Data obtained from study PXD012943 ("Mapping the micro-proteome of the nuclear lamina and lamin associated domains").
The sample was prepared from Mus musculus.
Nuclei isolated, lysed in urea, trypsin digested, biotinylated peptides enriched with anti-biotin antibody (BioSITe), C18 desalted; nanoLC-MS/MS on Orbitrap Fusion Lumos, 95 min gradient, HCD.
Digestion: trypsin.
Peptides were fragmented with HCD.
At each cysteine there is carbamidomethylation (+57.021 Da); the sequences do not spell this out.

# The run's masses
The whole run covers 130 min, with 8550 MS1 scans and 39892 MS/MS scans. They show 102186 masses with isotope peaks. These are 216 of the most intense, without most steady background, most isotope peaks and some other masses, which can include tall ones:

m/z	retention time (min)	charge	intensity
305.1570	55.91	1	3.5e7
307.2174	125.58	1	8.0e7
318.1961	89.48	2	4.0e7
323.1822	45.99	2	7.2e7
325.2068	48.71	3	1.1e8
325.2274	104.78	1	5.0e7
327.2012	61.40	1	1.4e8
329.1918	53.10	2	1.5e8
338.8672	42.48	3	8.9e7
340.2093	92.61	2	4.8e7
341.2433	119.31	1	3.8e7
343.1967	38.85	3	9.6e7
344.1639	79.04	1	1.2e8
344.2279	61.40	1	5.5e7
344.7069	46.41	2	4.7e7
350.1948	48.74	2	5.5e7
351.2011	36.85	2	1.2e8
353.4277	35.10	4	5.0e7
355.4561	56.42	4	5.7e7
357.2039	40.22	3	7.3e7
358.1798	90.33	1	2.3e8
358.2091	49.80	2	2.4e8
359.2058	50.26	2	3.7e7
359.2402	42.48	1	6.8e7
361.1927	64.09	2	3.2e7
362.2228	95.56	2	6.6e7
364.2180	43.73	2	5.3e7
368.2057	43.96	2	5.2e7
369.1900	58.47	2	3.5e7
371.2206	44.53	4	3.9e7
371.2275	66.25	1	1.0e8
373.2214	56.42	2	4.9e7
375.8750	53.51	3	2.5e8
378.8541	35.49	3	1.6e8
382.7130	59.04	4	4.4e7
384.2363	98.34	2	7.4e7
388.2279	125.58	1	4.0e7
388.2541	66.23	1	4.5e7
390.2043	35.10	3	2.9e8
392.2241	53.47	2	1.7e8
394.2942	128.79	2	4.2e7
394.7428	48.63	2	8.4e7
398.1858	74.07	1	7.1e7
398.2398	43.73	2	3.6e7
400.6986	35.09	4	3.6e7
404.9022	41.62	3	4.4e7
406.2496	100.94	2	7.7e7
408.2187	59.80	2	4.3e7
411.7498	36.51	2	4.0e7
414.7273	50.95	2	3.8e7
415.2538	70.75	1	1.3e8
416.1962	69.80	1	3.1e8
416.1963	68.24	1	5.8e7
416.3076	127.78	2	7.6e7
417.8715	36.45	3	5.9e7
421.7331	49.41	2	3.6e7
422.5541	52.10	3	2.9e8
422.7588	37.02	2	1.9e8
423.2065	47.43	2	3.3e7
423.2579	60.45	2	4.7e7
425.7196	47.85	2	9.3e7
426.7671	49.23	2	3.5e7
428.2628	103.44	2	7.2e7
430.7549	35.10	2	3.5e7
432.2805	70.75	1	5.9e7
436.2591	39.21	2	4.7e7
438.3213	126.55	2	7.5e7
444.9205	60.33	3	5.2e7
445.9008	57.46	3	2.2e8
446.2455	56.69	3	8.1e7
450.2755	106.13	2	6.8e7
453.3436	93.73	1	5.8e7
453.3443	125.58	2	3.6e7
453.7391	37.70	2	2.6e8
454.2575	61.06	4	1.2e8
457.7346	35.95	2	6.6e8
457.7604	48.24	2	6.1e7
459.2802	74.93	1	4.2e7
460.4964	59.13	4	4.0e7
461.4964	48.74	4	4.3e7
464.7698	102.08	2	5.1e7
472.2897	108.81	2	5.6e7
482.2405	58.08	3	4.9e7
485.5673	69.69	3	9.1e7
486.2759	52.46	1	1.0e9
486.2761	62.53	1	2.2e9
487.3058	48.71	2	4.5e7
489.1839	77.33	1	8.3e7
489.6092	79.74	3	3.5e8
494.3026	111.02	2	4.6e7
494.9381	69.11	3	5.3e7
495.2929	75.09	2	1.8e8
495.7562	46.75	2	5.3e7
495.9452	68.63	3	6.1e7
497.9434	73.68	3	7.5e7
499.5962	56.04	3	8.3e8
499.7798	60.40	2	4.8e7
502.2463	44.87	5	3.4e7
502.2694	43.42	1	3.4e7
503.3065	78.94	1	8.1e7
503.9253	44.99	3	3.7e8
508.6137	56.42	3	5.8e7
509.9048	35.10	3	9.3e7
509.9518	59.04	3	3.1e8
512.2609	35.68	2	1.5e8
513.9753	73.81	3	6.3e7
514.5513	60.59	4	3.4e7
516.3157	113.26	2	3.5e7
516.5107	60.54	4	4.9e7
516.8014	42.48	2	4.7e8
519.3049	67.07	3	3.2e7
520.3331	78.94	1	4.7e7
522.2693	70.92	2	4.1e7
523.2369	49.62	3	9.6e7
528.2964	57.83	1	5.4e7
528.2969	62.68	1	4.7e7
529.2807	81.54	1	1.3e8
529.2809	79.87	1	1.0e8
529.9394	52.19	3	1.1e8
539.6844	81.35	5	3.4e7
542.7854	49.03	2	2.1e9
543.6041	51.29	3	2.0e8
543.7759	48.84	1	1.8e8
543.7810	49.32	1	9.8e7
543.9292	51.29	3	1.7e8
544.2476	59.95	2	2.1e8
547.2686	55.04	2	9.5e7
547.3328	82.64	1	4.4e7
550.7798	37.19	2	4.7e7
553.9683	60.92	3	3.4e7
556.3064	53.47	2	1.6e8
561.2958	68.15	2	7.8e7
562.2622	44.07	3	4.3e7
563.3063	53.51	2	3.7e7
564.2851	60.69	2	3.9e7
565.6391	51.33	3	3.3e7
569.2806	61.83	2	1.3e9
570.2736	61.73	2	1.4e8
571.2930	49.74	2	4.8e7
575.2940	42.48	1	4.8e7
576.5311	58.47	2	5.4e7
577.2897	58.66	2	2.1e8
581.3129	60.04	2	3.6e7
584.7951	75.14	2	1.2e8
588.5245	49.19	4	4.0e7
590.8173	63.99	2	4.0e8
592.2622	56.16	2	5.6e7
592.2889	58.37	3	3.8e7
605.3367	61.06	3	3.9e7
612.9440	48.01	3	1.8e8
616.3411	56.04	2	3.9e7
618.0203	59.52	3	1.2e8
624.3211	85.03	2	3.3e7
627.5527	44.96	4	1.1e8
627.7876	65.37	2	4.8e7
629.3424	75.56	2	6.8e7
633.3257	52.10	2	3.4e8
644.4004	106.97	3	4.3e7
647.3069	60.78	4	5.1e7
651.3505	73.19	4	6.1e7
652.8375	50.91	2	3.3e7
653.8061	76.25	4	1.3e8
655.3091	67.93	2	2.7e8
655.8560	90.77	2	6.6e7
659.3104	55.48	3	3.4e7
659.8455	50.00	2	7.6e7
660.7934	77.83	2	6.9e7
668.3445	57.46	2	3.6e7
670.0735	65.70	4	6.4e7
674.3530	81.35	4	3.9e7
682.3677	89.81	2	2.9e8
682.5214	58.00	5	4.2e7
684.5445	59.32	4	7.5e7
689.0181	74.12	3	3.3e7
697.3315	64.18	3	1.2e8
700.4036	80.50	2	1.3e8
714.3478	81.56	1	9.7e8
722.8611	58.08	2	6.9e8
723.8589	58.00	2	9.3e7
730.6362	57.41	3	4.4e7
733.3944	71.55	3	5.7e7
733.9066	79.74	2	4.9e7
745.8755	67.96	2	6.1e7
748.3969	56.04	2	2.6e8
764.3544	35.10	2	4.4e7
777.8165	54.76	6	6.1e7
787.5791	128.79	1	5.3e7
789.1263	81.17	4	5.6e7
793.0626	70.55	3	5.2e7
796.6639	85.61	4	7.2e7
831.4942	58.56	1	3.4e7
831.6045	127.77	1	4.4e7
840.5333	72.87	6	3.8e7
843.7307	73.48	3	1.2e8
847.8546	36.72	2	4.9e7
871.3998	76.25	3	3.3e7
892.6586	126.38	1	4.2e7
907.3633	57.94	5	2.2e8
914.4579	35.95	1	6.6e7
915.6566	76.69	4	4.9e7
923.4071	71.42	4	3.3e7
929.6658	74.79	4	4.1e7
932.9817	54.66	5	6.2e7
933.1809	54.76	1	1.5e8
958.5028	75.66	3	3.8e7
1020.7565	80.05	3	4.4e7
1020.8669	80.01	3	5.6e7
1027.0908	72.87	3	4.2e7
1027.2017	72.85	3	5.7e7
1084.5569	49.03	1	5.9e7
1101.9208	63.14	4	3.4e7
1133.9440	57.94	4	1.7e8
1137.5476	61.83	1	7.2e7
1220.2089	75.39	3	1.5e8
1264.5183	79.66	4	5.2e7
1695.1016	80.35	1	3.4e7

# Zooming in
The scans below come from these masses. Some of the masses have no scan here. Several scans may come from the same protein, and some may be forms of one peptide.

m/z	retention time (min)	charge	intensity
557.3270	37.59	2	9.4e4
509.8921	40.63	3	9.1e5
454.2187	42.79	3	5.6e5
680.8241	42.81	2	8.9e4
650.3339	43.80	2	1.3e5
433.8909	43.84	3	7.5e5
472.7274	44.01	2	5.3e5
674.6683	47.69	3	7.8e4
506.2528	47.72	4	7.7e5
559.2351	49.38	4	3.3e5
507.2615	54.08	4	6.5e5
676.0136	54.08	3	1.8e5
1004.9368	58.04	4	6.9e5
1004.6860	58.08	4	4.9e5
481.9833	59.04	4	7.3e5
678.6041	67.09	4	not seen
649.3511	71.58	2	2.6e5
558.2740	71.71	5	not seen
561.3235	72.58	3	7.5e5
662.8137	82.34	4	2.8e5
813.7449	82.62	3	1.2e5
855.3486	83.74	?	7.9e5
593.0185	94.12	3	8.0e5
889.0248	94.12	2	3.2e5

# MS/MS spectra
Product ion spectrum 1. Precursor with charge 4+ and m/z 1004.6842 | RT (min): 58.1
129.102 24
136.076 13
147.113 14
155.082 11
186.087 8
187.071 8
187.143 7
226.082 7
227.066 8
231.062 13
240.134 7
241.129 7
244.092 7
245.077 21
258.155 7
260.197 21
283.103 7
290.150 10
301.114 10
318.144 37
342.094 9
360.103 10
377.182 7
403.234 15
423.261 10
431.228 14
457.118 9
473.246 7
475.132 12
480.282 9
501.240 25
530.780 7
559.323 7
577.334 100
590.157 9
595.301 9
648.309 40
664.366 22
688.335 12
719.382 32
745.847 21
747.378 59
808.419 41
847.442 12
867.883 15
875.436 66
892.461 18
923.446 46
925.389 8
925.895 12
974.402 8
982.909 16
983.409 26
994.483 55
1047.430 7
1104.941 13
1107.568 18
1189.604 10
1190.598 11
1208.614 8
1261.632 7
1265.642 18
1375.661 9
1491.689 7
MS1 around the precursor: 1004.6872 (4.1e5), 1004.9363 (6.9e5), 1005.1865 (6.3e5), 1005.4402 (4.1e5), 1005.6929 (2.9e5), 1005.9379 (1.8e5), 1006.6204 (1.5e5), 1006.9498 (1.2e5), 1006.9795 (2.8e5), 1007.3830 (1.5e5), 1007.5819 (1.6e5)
Possible identities:
1. TRNEFVQKGEADDEDDDEDGQDNQGTLADGSSPGYLK, probability 99%
Ion assignments: [(147.11, "y1+ +K"), (260.20, "y2+ +L"), (423.26, "y3+ +Y"), (480.28, "y4+ +G"), (577.33, "y5+ +P"), (664.37, "y6+ +S"), (808.42, "y8+ +GS"), (923.45, "y9+ +D"), (994.48, "y10+ +A"), (1107.57, "y11+ +L"), (1208.61, "y12+ +T"), (1265.64, "y13+ +G"), (258.16, "b2+ +TR"), (501.24, "b4+ +NE"), (648.31, "b5+ +F"), (747.38, "b6+ +V"), (875.44, "b7+ +Q"), (530.78, "b9++ +KG"), (1189.60, "b10+ +E"), (595.30, "b10++"), (1375.66, "b12+ +AD"), (688.34, "b12++"), (745.85, "b13++ +D"), (867.88, "b15++ +ED"), (925.39, "b16++ +D"), (982.91, "b17++ +D"), (1047.43, "b18++ +E"), (1104.94, "b19++ +D"), (129.10, "y1-H2O+"), (1190.60, "y12-H2O+"), (241.13, "b2-NH3+"), (974.40, "b17-NH3++"), (473.25, "a4+"), (719.38, "a6+"), (847.44, "a7+"), (155.08, "int(PG)"), (186.09, "int(GQ)"), (187.07, "int(GE)"), (226.08, "int(NE-H2O)"), (227.07, "int(DE-H2O)"), (231.06, "int(DD)"), (244.09, "int(NE)"), (245.08, "int(DE)"), (301.11, "int(DGQ)"), (318.14, "int(PGY)"), (342.09, "int(DDE-H2O)"), (360.10, "int(DDE)"), (431.23, "int(PGYL)"), (475.13, "int(DDED)"), (136.08, "Imm-Y"), (925.90, "b16++ isotope"), (983.41, "b17++ isotope")]

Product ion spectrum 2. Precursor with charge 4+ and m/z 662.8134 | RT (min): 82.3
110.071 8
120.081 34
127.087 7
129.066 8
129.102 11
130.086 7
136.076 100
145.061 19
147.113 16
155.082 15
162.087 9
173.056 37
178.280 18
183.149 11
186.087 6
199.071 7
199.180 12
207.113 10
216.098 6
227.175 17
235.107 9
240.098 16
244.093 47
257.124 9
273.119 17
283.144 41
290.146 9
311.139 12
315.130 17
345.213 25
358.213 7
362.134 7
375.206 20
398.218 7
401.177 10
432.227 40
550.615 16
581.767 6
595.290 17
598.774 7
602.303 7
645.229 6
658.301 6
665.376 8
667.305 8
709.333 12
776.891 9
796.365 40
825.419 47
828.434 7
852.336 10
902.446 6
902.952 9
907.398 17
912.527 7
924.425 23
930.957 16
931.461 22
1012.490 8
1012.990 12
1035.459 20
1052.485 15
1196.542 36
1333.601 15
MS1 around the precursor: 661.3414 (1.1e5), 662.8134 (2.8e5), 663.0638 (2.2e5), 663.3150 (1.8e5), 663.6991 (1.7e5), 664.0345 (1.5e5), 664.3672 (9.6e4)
Possible identities:
1. DGAAYFYGPIFIHPEETEHEPTK, probability 90%
Ion assignments: [(147.11, "y1+ +K"), (345.21, "y3+ +PT"), (1196.54, "y10+"), (598.77, "y10++"), (1333.60, "y11+ +H"), (667.31, "y11++"), (902.45, "y15++"), (930.96, "y16++ +G"), (1012.49, "y17++ +Y"), (173.06, "b2+ +DG"), (244.09, "b3+ +A"), (315.13, "b4+ +A"), (129.10, "y1-H2O+"), (130.09, "y1-NH3+"), (145.06, "a2+"), (216.10, "a3+"), (358.21, "int(PIF)"), (398.22, "int(FIH)"), (110.07, "Imm-H"), (120.08, "Imm-F"), (136.08, "Imm-Y"), (902.95, "y15++ isotope"), (931.46, "y16++ isotope"), (1012.99, "y17++ isotope")]

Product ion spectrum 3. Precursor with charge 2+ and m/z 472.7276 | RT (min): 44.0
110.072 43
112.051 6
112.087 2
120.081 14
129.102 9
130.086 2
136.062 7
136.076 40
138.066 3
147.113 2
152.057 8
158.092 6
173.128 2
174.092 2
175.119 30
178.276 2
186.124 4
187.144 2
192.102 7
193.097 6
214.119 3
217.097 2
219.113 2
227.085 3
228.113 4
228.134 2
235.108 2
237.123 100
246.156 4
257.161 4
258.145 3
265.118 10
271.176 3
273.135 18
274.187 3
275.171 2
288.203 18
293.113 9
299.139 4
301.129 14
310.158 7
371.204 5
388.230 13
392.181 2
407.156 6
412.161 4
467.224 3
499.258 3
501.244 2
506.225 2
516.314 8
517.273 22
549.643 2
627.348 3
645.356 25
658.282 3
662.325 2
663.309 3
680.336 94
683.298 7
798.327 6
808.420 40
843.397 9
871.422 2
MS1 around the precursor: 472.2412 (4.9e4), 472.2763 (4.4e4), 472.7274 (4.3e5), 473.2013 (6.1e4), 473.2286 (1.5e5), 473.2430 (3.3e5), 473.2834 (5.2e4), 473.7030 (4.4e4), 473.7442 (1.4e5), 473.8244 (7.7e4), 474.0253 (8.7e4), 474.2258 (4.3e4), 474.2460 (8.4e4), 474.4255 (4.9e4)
Possible identities:
1. TYYENVR, probability 99%
Ion assignments: [(175.12, "y1+ +R"), (274.19, "y2+ +V"), (388.23, "y3+ +N"), (517.27, "y4+ +E"), (680.34, "y5+ +Y"), (843.40, "y6+ +Y"), (265.12, "b2+ +TY"), (158.09, "y1-NH3+"), (257.16, "y2-NH3+"), (371.20, "y3-NH3+"), (499.26, "y4-H2O+"), (662.33, "y5-H2O+"), (663.31, "y5-NH3+"), (237.12, "a2+"), (186.12, "int(NV-CO)"), (214.12, "int(NV)"), (293.11, "int(YE)"), (407.16, "int(YEN)"), (506.23, "int(YENV)"), (112.09, "Imm-R-NH3"), (136.08, "Imm-Y")]
Likely interfering peptide: HYEVEIR, charge 2, m/z 473.24; its peaks: y2+ 288.20, b2+ 301.13, y4+ 516.31, y5+ 645.36, b5+ 658.28, y6+ 808.42

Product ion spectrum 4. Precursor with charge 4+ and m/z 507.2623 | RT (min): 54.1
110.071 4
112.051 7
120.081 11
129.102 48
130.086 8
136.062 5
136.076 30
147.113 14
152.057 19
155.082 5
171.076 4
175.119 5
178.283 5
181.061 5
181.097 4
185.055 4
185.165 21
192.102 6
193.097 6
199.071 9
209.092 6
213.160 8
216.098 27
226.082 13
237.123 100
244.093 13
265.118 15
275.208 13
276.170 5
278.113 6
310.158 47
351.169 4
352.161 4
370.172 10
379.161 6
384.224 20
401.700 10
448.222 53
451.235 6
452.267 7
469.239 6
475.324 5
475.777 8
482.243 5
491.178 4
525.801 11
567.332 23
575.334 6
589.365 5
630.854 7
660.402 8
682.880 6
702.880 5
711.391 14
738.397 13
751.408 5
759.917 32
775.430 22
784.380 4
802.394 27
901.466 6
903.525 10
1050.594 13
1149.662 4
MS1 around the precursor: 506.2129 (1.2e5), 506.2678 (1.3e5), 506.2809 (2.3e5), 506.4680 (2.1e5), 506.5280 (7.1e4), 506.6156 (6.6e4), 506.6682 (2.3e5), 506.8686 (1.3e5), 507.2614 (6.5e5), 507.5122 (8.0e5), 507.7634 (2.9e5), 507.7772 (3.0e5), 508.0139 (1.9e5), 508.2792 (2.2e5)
Possible identities:
1. TYNEPGSQVFKDANSIKK, probability 99%
Ion assignments: [(147.11, "y1+ +K"), (275.21, "y2+ +K"), (475.32, "y4+ +SI"), (589.37, "y5+ +N"), (660.40, "y6+ +A"), (775.43, "y7+ +D"), (903.53, "y8+ +K"), (452.27, "y8++"), (1050.59, "y9+ +F"), (525.80, "y9++"), (1149.66, "y10+ +V"), (575.33, "y10++"), (682.88, "y12++ +SQ"), (711.39, "y13++ +G"), (759.92, "y14++ +P"), (265.12, "b2+ +TY"), (379.16, "b3+ +N"), (129.10, "y1-H2O+"), (130.09, "y1-NH3+"), (630.85, "y11-NH3++"), (702.88, "y13-NH3++"), (751.41, "y14-NH3++"), (491.18, "b4-NH3+"), (237.12, "a2+"), (351.17, "a3+"), (155.08, "int(PG)"), (216.10, "int(SQ)"), (226.08, "int(NE-H2O)"), (244.09, "int(NE)"), (276.17, "int(FK)"), (278.11, "int(YN)"), (370.17, "int(PGSQ)"), (469.24, "int(PGSQV)"), (120.08, "Imm-F"), (136.08, "Imm-Y")]

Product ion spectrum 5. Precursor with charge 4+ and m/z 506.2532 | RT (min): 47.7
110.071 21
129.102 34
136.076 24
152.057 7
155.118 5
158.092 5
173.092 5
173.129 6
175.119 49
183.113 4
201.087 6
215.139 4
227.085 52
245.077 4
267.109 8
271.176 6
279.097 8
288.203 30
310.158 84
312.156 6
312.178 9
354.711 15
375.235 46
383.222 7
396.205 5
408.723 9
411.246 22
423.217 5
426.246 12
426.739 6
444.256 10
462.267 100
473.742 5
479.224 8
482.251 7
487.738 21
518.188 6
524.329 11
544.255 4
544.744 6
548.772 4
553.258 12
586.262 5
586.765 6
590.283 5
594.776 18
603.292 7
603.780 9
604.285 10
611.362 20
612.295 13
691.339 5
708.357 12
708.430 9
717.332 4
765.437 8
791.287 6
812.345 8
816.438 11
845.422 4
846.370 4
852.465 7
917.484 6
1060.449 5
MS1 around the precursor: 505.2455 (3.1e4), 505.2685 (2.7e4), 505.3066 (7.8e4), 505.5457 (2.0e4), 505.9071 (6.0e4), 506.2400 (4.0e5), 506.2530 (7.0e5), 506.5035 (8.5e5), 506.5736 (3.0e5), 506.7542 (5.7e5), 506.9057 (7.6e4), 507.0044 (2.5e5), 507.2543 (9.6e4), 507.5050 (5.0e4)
Possible identities:
1. KAEIEHHEMTK(+226.08)SSLR, probability 90%
Ion assignments: [(175.12, "y1+ +R"), (288.20, "y2+ +L"), (375.24, "y3+ +S"), (462.27, "y4+ +S"), (816.44, "y5+ +K(+226.08)"), (408.72, "y5++"), (917.48, "y6+ +T"), (845.42, "b7+"), (423.22, "b7++"), (487.74, "b8++ +E"), (553.26, "b9++ +M"), (603.78, "b10++ +T"), (158.09, "y1-NH3+"), (271.18, "y2-NH3+"), (444.26, "y4-H2O+"), (183.11, "b2-NH3+"), (312.16, "b3-NH3+"), (691.34, "b6-NH3+"), (479.22, "b8-NH3++"), (544.26, "b9-H2O++"), (544.74, "b9-NH3++"), (594.78, "b10-H2O++"), (173.09, "int(AE-CO)"), (201.09, "int(AE)"), (267.11, "int(EH)"), (110.07, "Imm-H"), (604.29, "b10++ isotope")]

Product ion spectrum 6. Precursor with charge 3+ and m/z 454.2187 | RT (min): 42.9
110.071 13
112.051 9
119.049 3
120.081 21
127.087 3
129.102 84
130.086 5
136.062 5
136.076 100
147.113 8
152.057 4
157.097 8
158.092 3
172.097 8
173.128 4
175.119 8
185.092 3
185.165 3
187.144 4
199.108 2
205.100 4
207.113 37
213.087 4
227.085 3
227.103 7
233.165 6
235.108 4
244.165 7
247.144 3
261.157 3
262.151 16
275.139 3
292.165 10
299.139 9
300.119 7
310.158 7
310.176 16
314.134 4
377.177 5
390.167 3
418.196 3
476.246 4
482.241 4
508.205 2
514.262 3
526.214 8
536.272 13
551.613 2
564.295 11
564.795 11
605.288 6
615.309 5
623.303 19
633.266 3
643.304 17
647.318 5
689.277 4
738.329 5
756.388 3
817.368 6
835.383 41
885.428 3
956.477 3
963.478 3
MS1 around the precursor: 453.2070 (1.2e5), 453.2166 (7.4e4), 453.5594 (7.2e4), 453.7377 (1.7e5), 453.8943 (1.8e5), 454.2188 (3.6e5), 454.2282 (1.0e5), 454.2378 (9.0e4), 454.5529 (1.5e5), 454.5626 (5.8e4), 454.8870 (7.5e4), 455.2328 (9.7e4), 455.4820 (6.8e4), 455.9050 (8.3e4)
Possible identities:
1. AYYKPDSPEYK, probability 99%
Ion assignments: [(147.11, "y1+ +K"), (310.18, "y2+ +Y"), (536.27, "y4+ +PE"), (623.30, "y5+ +S"), (738.33, "y6+ +D"), (835.38, "y7+ +P"), (418.20, "y7++"), (963.48, "y8+ +K"), (482.24, "y8++"), (235.11, "b2+ +AY"), (129.10, "y1-H2O+"), (130.09, "y1-NH3+"), (292.17, "y2-H2O+"), (605.29, "y5-H2O+"), (817.37, "y7-H2O+"), (207.11, "a2+"), (157.10, "int(SP-CO)"), (185.09, "int(SP)"), (199.11, "int(PE-CO)"), (213.09, "int(PD)"), (227.10, "int(PE)"), (300.12, "int(PDS)"), (314.13, "int(SPE)"), (390.17, "int(PEY)"), (526.21, "int(PDSPE)"), (689.28, "int(PDSPEY)"), (136.08, "Imm-Y")]
Likely interfering peptide: VREEEIEVDSR, charge 3, m/z 454.23; its peaks: y1+ 175.12, y2+ 262.15, y3+ 377.18, y4+ 476.25, b4+ 514.26, b5+ 643.30, b6+ 756.39, b7+ 885.43

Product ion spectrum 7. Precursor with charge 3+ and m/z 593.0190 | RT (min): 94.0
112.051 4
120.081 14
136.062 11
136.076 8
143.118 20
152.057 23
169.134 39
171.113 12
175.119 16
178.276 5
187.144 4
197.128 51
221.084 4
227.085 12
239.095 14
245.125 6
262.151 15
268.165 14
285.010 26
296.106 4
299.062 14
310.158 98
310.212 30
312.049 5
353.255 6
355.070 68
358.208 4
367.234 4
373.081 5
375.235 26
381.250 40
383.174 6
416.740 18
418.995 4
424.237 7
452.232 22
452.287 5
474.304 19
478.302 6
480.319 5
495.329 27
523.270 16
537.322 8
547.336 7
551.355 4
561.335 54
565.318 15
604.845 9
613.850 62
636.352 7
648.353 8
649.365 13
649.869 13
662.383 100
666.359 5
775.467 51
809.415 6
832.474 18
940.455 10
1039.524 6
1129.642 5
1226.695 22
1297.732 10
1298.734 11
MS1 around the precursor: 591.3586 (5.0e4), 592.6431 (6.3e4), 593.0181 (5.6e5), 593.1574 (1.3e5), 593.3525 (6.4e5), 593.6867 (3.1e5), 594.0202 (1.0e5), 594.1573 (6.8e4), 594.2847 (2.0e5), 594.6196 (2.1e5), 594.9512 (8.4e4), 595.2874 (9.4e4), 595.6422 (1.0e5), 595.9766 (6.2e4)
Possible identities:
1. VAPVIAPK(+226.08)ITSVISR, probability 90%
Ion assignments: [(175.12, "y1+ +R"), (262.15, "y2+ +S"), (375.24, "y3+ +I"), (474.30, "y4+ +V"), (561.34, "y5+ +S"), (662.38, "y6+ +T"), (775.47, "y7+ +I"), (1129.64, "y8+ +K(+226.08)"), (565.32, "y8++"), (1226.70, "y9+ +P"), (613.85, "y9++"), (1297.73, "y10+ +A"), (649.37, "y10++"), (171.11, "b2+ +VA"), (268.17, "b3+ +P"), (367.23, "b4+ +V"), (480.32, "b5+ +I"), (551.36, "b6+ +A"), (245.13, "y2-NH3+"), (358.21, "y3-NH3+"), (604.85, "y9-H2O++"), (143.12, "a2+"), (169.13, "int(PV-CO)"), (197.13, "int(PV)"), (310.21, "int(PVI)"), (381.25, "int(APVI)"), (424.24, "int(PK(+226.08)-CO)"), (452.23, "int(PK(+226.08))"), (478.30, "int(PVIAP)"), (523.27, "int(APK(+226.08))"), (636.35, "int(IAPK(+226.08))"), (666.36, "int(PK(+226.08)IT)"), (832.47, "int(PVIAPK(+226.08))"), (649.87, "y10++ isotope"), (1298.73, "y10+ isotope")]

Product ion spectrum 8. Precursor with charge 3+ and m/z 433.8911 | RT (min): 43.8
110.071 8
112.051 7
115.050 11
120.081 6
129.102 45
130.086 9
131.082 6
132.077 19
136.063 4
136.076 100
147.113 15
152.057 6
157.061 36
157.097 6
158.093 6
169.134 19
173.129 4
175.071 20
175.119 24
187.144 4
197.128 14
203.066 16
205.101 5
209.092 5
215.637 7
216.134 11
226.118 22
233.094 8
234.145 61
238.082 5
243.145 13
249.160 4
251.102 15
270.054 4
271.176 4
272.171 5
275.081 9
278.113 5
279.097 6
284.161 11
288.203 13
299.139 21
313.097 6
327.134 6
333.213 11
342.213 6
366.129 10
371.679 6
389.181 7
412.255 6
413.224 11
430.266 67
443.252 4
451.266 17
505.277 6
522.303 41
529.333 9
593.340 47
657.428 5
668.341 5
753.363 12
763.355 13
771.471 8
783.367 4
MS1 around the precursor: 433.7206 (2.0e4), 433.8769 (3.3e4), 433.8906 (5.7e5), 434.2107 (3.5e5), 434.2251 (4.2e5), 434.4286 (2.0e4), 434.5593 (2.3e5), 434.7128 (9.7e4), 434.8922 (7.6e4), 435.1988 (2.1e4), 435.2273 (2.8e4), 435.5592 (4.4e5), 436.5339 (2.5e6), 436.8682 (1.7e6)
Possible identities:
1. SDYYNKVPVSK, probability 99%
Ion assignments: [(147.11, "y1+ +K"), (234.15, "y2+ +S"), (333.21, "y3+ +V"), (430.27, "y4+ +P"), (215.64, "y4++"), (529.33, "y5+ +V"), (657.43, "y6+ +K"), (771.47, "y7+ +N"), (203.07, "b2+ +SD"), (366.13, "b3+ +Y"), (129.10, "y1-H2O+"), (130.09, "y1-NH3+"), (216.13, "y2-H2O+"), (412.26, "y4-H2O+"), (175.07, "a2+"), (284.16, "int(PVS)"), (342.21, "int(NKV)"), (505.28, "int(YNKV)"), (136.08, "Imm-Y")]

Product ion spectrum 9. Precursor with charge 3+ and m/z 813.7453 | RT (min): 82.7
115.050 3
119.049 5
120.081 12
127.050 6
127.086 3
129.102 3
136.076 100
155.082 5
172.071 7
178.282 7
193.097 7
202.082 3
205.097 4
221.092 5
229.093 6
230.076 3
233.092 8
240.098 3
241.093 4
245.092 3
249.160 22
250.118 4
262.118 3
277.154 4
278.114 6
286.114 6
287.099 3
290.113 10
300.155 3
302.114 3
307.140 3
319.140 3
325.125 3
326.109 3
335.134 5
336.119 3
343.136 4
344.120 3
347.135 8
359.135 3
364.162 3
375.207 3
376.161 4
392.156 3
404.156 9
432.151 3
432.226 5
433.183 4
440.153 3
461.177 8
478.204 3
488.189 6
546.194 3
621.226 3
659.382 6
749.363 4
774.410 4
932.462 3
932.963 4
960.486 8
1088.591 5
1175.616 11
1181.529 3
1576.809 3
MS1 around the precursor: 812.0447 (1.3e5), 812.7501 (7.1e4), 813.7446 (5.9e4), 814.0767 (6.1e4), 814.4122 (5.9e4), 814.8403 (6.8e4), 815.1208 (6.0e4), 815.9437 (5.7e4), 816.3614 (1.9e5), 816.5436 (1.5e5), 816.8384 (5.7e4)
Possible identities:
1. YIEGLSAESNSISKWDQTLAAR, probability 90%
Ion assignments: [(659.38, "y6+"), (774.41, "y7+ +D"), (960.49, "y8+ +W"), (1088.59, "y9+ +K"), (1175.62, "y10+ +S"), (1576.81, "y14+"), (932.46, "y17++ +SAE"), (277.15, "b2+ +YI"), (249.16, "a2+"), (202.08, "int(SN)"), (300.16, "int(IEG)"), (302.11, "int(WD)"), (136.08, "Imm-Y"), (932.96, "y17++ isotope")]

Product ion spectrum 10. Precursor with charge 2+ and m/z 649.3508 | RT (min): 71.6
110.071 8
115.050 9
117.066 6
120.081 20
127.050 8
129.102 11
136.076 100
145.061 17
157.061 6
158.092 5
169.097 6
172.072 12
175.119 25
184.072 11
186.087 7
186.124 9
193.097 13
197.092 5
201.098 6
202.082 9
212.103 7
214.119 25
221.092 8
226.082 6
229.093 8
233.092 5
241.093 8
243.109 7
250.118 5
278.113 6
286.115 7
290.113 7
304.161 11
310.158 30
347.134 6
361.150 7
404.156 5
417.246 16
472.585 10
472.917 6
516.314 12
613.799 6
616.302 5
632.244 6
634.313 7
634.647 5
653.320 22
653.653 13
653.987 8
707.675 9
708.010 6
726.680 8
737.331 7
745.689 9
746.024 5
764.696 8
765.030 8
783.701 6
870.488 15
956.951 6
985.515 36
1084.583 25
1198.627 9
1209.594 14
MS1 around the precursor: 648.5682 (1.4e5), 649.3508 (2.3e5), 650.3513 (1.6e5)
Possible identities:
1. VNVDK(+226.08)VLER, probability 90%
Ion assignments: [(175.12, "y1+ +R"), (304.16, "y2+ +E"), (417.25, "y3+ +L"), (516.31, "y4+ +V"), (870.49, "y5+ +K(+226.08)"), (985.52, "y6+ +D"), (1084.58, "y7+ +V"), (1198.63, "y8+ +N"), (214.12, "b2+ +VN"), (158.09, "y1-NH3+"), (197.09, "b2-NH3+"), (186.12, "a2+")]

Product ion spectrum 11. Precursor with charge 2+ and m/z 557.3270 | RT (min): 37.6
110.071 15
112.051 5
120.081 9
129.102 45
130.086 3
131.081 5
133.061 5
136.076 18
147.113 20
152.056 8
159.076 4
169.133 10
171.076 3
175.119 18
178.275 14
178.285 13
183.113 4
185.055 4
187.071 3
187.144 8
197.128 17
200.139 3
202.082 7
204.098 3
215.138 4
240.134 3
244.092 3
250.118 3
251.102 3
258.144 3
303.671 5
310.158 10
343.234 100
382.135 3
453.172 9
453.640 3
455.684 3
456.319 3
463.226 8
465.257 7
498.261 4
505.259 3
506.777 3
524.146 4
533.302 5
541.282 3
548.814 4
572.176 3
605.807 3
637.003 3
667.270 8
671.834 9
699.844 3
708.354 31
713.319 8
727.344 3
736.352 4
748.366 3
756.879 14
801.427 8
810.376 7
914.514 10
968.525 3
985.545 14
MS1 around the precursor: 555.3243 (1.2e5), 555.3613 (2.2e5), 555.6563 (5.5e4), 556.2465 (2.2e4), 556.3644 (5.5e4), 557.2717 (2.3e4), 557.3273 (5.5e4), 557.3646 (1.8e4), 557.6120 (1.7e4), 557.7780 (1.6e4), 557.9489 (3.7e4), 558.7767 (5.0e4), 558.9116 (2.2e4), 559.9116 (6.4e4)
Possible identities:
1. KALTK(+226.08)AQK, probability 30%
2. KAITK(+226.08)AQK, probability 10%
Mass alone cannot separate the I and L versions.
Ion assignments, taking the likeliest candidate: [(147.11, "y1+ +K"), (801.43, "y5+"), (914.51, "y6+ +L"), (985.55, "y7+ +A"), (200.14, "b2+ +KA"), (129.10, "y1-H2O+"), (130.09, "y1-NH3+"), (258.14, "y2-NH3+"), (968.53, "y7-NH3+"), (183.11, "b2-NH3+"), (548.81, "parent-NH3++")]

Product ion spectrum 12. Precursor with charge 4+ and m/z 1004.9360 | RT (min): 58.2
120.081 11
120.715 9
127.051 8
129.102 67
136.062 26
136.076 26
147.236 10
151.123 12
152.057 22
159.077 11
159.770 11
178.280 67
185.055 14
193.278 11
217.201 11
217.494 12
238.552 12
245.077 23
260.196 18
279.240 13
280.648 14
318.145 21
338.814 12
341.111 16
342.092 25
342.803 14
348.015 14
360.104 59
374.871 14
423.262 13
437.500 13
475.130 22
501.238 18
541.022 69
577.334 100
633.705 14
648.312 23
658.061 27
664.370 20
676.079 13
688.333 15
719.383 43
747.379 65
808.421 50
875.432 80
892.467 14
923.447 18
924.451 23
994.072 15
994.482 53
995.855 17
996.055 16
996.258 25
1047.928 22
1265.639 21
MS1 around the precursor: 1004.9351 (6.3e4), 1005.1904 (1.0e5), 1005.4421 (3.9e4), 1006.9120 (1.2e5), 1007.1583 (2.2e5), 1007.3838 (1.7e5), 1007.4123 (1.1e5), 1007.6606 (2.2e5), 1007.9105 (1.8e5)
Possible identities:
1. TRNEFVQKGEADDEDDDEDGQDNQGTLADGSSPGYLK with an M+1 precursor, probability 85%
Ion assignments: [(260.20, "y2+ +LK"), (423.26, "y3+ +Y"), (577.33, "y5+ +PG"), (664.37, "y6+ +S"), (808.42, "y8+ +GS"), (923.45, "y9+ +D"), (994.48, "y10+ +A"), (1265.64, "y13+ +GTL"), (501.24, "b4+"), (648.31, "b5+ +F"), (747.38, "b6+ +V"), (875.43, "b7+ +Q"), (688.33, "b12++"), (129.10, "y1-H2O+"), (719.38, "a6+"), (318.15, "int(PGY)"), (342.09, "int(DDE-H2O)"), (360.10, "int(DDE)"), (475.13, "int(DDED)"), (120.08, "Imm-F"), (136.08, "Imm-Y"), (924.45, "y9+ isotope")]

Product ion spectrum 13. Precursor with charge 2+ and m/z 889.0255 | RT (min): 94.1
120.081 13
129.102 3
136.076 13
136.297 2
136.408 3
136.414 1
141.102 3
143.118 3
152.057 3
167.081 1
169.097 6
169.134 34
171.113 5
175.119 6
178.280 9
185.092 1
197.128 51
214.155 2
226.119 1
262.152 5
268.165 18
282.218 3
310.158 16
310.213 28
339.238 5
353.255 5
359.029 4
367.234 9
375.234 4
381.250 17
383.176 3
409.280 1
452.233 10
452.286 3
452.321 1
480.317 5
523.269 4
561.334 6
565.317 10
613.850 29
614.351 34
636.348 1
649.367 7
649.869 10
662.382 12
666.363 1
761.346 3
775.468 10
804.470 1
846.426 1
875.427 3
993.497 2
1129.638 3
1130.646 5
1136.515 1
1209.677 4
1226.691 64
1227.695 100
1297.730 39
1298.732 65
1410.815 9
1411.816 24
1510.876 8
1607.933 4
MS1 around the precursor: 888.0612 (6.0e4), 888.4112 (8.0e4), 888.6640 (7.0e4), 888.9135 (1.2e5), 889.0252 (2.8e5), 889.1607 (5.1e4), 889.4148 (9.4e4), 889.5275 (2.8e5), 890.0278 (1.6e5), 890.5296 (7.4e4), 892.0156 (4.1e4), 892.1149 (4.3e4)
The same neutral mass as scan 7, in a different charge state and at about the same time. Recurring here: that scan's y5+, y6+, y7+, y8+, y9+, y9++, y10+ and y10++.
Possible identities:
1. VAPVIAPK(+226.08)ITSVISR, probability 90%
Ion assignments: [(175.12, "y1+ +R"), (262.15, "y2+ +S"), (375.23, "y3+ +I"), (561.33, "y5+ +SV"), (662.38, "y6+ +T"), (775.47, "y7+ +I"), (1129.64, "y8+ +K(+226.08)"), (1226.69, "y9+ +P"), (613.85, "y9++"), (1297.73, "y10+ +A"), (649.37, "y10++"), (1410.82, "y11+ +I"), (171.11, "b2+ +VA"), (268.17, "b3+ +P"), (367.23, "b4+ +V"), (480.32, "b5+ +I"), (143.12, "a2+"), (339.24, "a4+"), (452.32, "a5+"), (310.21, "int(PVI)"), (381.25, "int(APVI)"), (523.27, "int(APK(+226.08))"), (565.32, "int(PK(+226.08)I)"), (666.36, "int(PK(+226.08)IT)"), (614.35, "y9++ isotope"), (649.87, "y10++ isotope")]

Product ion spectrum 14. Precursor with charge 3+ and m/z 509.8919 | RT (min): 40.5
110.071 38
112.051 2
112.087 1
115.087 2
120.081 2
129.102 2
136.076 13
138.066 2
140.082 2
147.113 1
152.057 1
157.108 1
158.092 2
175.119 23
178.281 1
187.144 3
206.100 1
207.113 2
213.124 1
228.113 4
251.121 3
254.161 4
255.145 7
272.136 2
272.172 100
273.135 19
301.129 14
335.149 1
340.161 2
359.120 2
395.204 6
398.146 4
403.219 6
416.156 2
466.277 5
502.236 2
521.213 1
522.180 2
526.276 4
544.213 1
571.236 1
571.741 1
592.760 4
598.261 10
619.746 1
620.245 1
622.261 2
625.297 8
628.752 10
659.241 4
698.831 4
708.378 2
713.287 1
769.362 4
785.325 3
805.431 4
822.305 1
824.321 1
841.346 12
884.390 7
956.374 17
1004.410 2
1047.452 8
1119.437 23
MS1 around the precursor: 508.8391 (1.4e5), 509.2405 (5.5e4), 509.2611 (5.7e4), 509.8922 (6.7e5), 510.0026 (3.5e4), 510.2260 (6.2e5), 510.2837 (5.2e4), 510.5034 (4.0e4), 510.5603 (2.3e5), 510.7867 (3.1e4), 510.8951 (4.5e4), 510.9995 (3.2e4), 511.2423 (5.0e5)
Possible identities:
1. HYDQDYYRDPR, probability 99%
Ion assignments: [(175.12, "y1+ +R"), (272.17, "y2+ +P"), (301.13, "b2+ +HY"), (416.16, "b3+ +D"), (544.21, "b4+ +Q"), (659.24, "b5+ +D"), (822.31, "b6+ +Y"), (571.24, "b8++ +YR"), (628.75, "b9++ +D"), (157.11, "y1-H2O+"), (158.09, "y1-NH3+"), (254.16, "y2-H2O+"), (255.15, "y2-NH3+"), (526.28, "y4-NH3+"), (398.15, "b3-H2O+"), (619.75, "b9-H2O++"), (273.14, "a2+"), (272.14, "int(RD)"), (359.12, "int(DQD)"), (522.18, "int(YDQD)"), (598.26, "int(DYYR)"), (110.07, "Imm-H"), (112.09, "Imm-R-NH3"), (136.08, "Imm-Y"), (571.74, "b8++ isotope"), (620.25, "b9-H2O++ isotope")]

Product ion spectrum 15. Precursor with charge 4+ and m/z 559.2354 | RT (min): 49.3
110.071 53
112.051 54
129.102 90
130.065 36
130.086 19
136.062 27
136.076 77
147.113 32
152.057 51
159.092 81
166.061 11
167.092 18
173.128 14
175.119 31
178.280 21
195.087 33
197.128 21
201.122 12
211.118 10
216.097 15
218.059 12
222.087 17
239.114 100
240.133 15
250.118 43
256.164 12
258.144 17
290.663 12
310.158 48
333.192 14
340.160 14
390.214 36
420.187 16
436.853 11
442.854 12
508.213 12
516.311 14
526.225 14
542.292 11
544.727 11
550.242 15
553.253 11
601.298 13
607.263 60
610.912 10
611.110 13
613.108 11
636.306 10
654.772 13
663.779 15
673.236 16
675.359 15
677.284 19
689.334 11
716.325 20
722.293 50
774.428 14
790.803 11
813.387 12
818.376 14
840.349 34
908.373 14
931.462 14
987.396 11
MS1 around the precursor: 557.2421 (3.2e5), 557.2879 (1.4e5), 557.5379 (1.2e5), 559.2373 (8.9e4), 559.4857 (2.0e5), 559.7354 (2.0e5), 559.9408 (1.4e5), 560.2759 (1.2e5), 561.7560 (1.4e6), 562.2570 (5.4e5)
Possible identities:
1. THTGEKPYHCDWDGCGWK, probability 99%
Ion assignments: [(147.11, "y1+ +K"), (333.19, "y2+ +W"), (390.21, "y3+ +G"), (550.24, "y4+ +C"), (607.26, "y5+ +G"), (722.29, "y6+ +D"), (908.37, "y7+ +W"), (790.80, "y12++"), (239.11, "b2+ +TH"), (340.16, "b3+ +T"), (526.23, "b5+ +GE"), (663.78, "b11++"), (442.85, "b11+++"), (129.10, "y1-H2O+"), (130.09, "y1-NH3+"), (508.21, "b5-H2O+"), (636.31, "b6-H2O+"), (654.77, "b11-H2O++"), (211.12, "a2+"), (218.06, "int(GC)"), (240.13, "int(EK-H2O)"), (258.14, "int(EK)"), (673.24, "int(PYHCD)"), (110.07, "Imm-H"), (136.08, "Imm-Y"), (159.09, "Imm-W")]

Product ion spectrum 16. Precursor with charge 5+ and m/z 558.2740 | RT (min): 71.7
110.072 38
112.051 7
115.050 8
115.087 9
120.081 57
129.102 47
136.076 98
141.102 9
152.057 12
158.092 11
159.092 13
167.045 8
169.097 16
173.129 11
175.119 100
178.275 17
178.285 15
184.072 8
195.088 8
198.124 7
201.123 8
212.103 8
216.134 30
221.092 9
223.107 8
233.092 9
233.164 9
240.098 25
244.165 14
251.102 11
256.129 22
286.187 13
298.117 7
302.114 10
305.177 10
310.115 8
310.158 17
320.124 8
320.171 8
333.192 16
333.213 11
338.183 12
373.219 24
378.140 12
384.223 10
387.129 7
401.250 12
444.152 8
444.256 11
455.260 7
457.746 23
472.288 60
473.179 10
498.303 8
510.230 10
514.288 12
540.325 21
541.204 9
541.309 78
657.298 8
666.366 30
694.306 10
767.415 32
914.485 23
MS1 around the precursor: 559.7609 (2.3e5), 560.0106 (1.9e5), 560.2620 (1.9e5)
Possible identities:
1. SIHGDFSNDFRQPCVLFTGHPSLR, probability 90%
Ion assignments: [(175.12, "y1+ +R"), (472.29, "y4+ +PSL"), (305.18, "y5++ +H"), (666.37, "y6+ +G"), (767.42, "y7+ +T"), (914.49, "y8+ +F"), (457.75, "y8++"), (514.29, "y9++ +L"), (201.12, "b2+ +SI"), (338.18, "b3+ +H"), (510.23, "b5+ +GD"), (657.30, "b6+ +F"), (158.09, "y1-NH3+"), (455.26, "y4-NH3+"), (320.17, "b3-H2O+"), (694.31, "b12-NH3++"), (173.13, "a2+"), (310.12, "int(HGD)"), (320.12, "int(GDF)"), (110.07, "Imm-H"), (120.08, "Imm-F")]

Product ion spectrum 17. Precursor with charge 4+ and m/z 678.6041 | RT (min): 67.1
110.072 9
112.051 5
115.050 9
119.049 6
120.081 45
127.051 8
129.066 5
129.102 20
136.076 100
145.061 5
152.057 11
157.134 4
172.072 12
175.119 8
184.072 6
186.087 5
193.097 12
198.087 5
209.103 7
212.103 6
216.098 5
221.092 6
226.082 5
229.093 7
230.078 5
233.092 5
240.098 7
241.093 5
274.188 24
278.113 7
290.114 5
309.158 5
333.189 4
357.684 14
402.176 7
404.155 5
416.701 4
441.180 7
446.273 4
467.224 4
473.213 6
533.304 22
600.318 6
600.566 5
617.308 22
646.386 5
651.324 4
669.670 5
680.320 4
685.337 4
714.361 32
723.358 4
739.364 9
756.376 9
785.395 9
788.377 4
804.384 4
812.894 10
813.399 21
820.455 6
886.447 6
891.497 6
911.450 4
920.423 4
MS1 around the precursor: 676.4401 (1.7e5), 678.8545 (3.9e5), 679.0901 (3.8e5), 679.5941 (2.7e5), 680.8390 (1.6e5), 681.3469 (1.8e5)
Possible identities:
1. TYHAPAQQLTHTQFPVASSISLASR, probability 90%
Ion assignments: [(175.12, "y1+ +R"), (333.19, "y3+ +AS"), (446.27, "y4+ +L"), (533.30, "y5+ +S"), (646.39, "y6+ +I"), (820.46, "y8+ +SS"), (891.50, "y9+ +A"), (402.18, "b3+ +TYH"), (473.21, "b4+ +A"), (739.36, "b13++"), (812.89, "b14++ +F"), (804.38, "b14-NH3++"), (110.07, "Imm-H"), (120.08, "Imm-F"), (136.08, "Imm-Y")]

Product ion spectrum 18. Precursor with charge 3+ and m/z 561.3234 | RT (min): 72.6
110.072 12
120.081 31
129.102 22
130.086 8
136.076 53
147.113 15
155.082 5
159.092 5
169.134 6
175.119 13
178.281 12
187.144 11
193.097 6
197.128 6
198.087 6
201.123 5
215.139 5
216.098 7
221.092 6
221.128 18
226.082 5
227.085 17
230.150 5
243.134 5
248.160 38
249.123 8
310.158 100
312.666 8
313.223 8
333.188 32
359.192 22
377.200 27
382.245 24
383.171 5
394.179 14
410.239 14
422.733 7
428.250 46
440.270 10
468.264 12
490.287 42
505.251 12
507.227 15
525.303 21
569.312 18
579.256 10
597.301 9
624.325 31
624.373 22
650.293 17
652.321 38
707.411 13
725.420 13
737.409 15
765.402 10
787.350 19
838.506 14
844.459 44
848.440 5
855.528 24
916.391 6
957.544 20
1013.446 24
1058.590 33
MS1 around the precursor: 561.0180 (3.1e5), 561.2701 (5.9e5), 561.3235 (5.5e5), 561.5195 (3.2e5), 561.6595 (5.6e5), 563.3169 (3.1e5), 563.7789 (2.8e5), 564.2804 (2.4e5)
Possible identities:
1. KLADPVTLK(+226.08)IETK, probability 90%
Ion assignments: [(147.11, "y1+ +K"), (248.16, "y2+ +T"), (377.20, "y3+ +E"), (490.29, "y4+ +I"), (844.46, "y5+ +K(+226.08)"), (422.73, "y5++"), (957.54, "y6+ +L"), (1058.59, "y7+ +T"), (313.22, "b3+ +KLA"), (428.25, "b4+ +D"), (525.30, "b5+ +P"), (624.37, "b6+ +V"), (725.42, "b7+ +T"), (838.51, "b8+ +L"), (129.10, "y1-H2O+"), (130.09, "y1-NH3+"), (230.15, "y2-H2O+"), (359.19, "y3-H2O+"), (410.24, "b4-H2O+"), (707.41, "b7-H2O+"), (569.31, "int(TLK(+226.08))")]

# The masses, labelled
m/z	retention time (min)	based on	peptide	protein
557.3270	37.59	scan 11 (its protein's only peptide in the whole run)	KALTK(+226.08)AQK (only a guess)	H2bc9 (or a close relative), if the peptide is right (rests on one peptide)
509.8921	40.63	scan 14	HYDQDYYRDPR	Spen
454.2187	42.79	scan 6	AYYKPDSPEYK	Pbrm1
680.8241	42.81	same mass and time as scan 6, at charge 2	AYYKPDSPEYK	Pbrm1
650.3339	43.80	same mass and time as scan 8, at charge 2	SDYYNKVPVSK	Pbrm1
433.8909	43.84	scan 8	SDYYNKVPVSK	Pbrm1
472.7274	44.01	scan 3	TYYENVR	Spen
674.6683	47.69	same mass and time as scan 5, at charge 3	KAEIEHHEMTK(+226.08)SSLR	Pbrm1
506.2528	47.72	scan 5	KAEIEHHEMTK(+226.08)SSLR	Pbrm1
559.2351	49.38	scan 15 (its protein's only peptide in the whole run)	THTGEKPYHCDWDGCGWK	Klf4 (rests on one peptide)
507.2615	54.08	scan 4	TYNEPGSQVFKDANSIKK	Pbrm1
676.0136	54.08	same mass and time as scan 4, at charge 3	TYNEPGSQVFKDANSIKK	Pbrm1
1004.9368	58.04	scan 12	TRNEFVQKGEADDEDDDEDGQDNQGTLADGSSPGYLK with an M+1 precursor	Pbrm1
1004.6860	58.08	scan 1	TRNEFVQKGEADDEDDDEDGQDNQGTLADGSSPGYLK	Pbrm1
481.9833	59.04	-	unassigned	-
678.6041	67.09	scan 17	TYHAPAQQLTHTQFPVASSISLASR	Spen
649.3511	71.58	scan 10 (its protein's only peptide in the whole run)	VNVDK(+226.08)VLER	Vamp2 (or a close relative) (rests on one peptide)
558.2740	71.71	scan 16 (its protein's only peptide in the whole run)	SIHGDFSNDFRQPCVLFTGHPSLR	Ints9 (rests on one peptide)
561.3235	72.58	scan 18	KLADPVTLK(+226.08)IETK	Spen
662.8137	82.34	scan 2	DGAAYFYGPIFIHPEETEHEPTK	Pbrm1
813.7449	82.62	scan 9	YIEGLSAESNSISKWDQTLAAR	Pbrm1
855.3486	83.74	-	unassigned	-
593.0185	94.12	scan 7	VAPVIAPK(+226.08)ITSVISR	Spen
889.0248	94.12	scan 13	VAPVIAPK(+226.08)ITSVISR	Spen

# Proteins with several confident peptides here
- Scans 1, 2, 4, 5, 6, 8, 9 and 12: 7 peptides of Protein polybromo-1 (Pbrm1, Q8BSQ9). These scans cover residues 125-135, 147-183, 261-278, 284-298, 1020-1030, 1186-1208 and 1558-1579 of its 1634 residues.
- Scans 3, 7, 13, 14, 17 and 18: 5 peptides of Msx2-interacting protein (Spen, Q62504). These scans cover residues 164-174, 655-661, 2607-2621, 2934-2946 and 3286-3310 of its 3644 residues.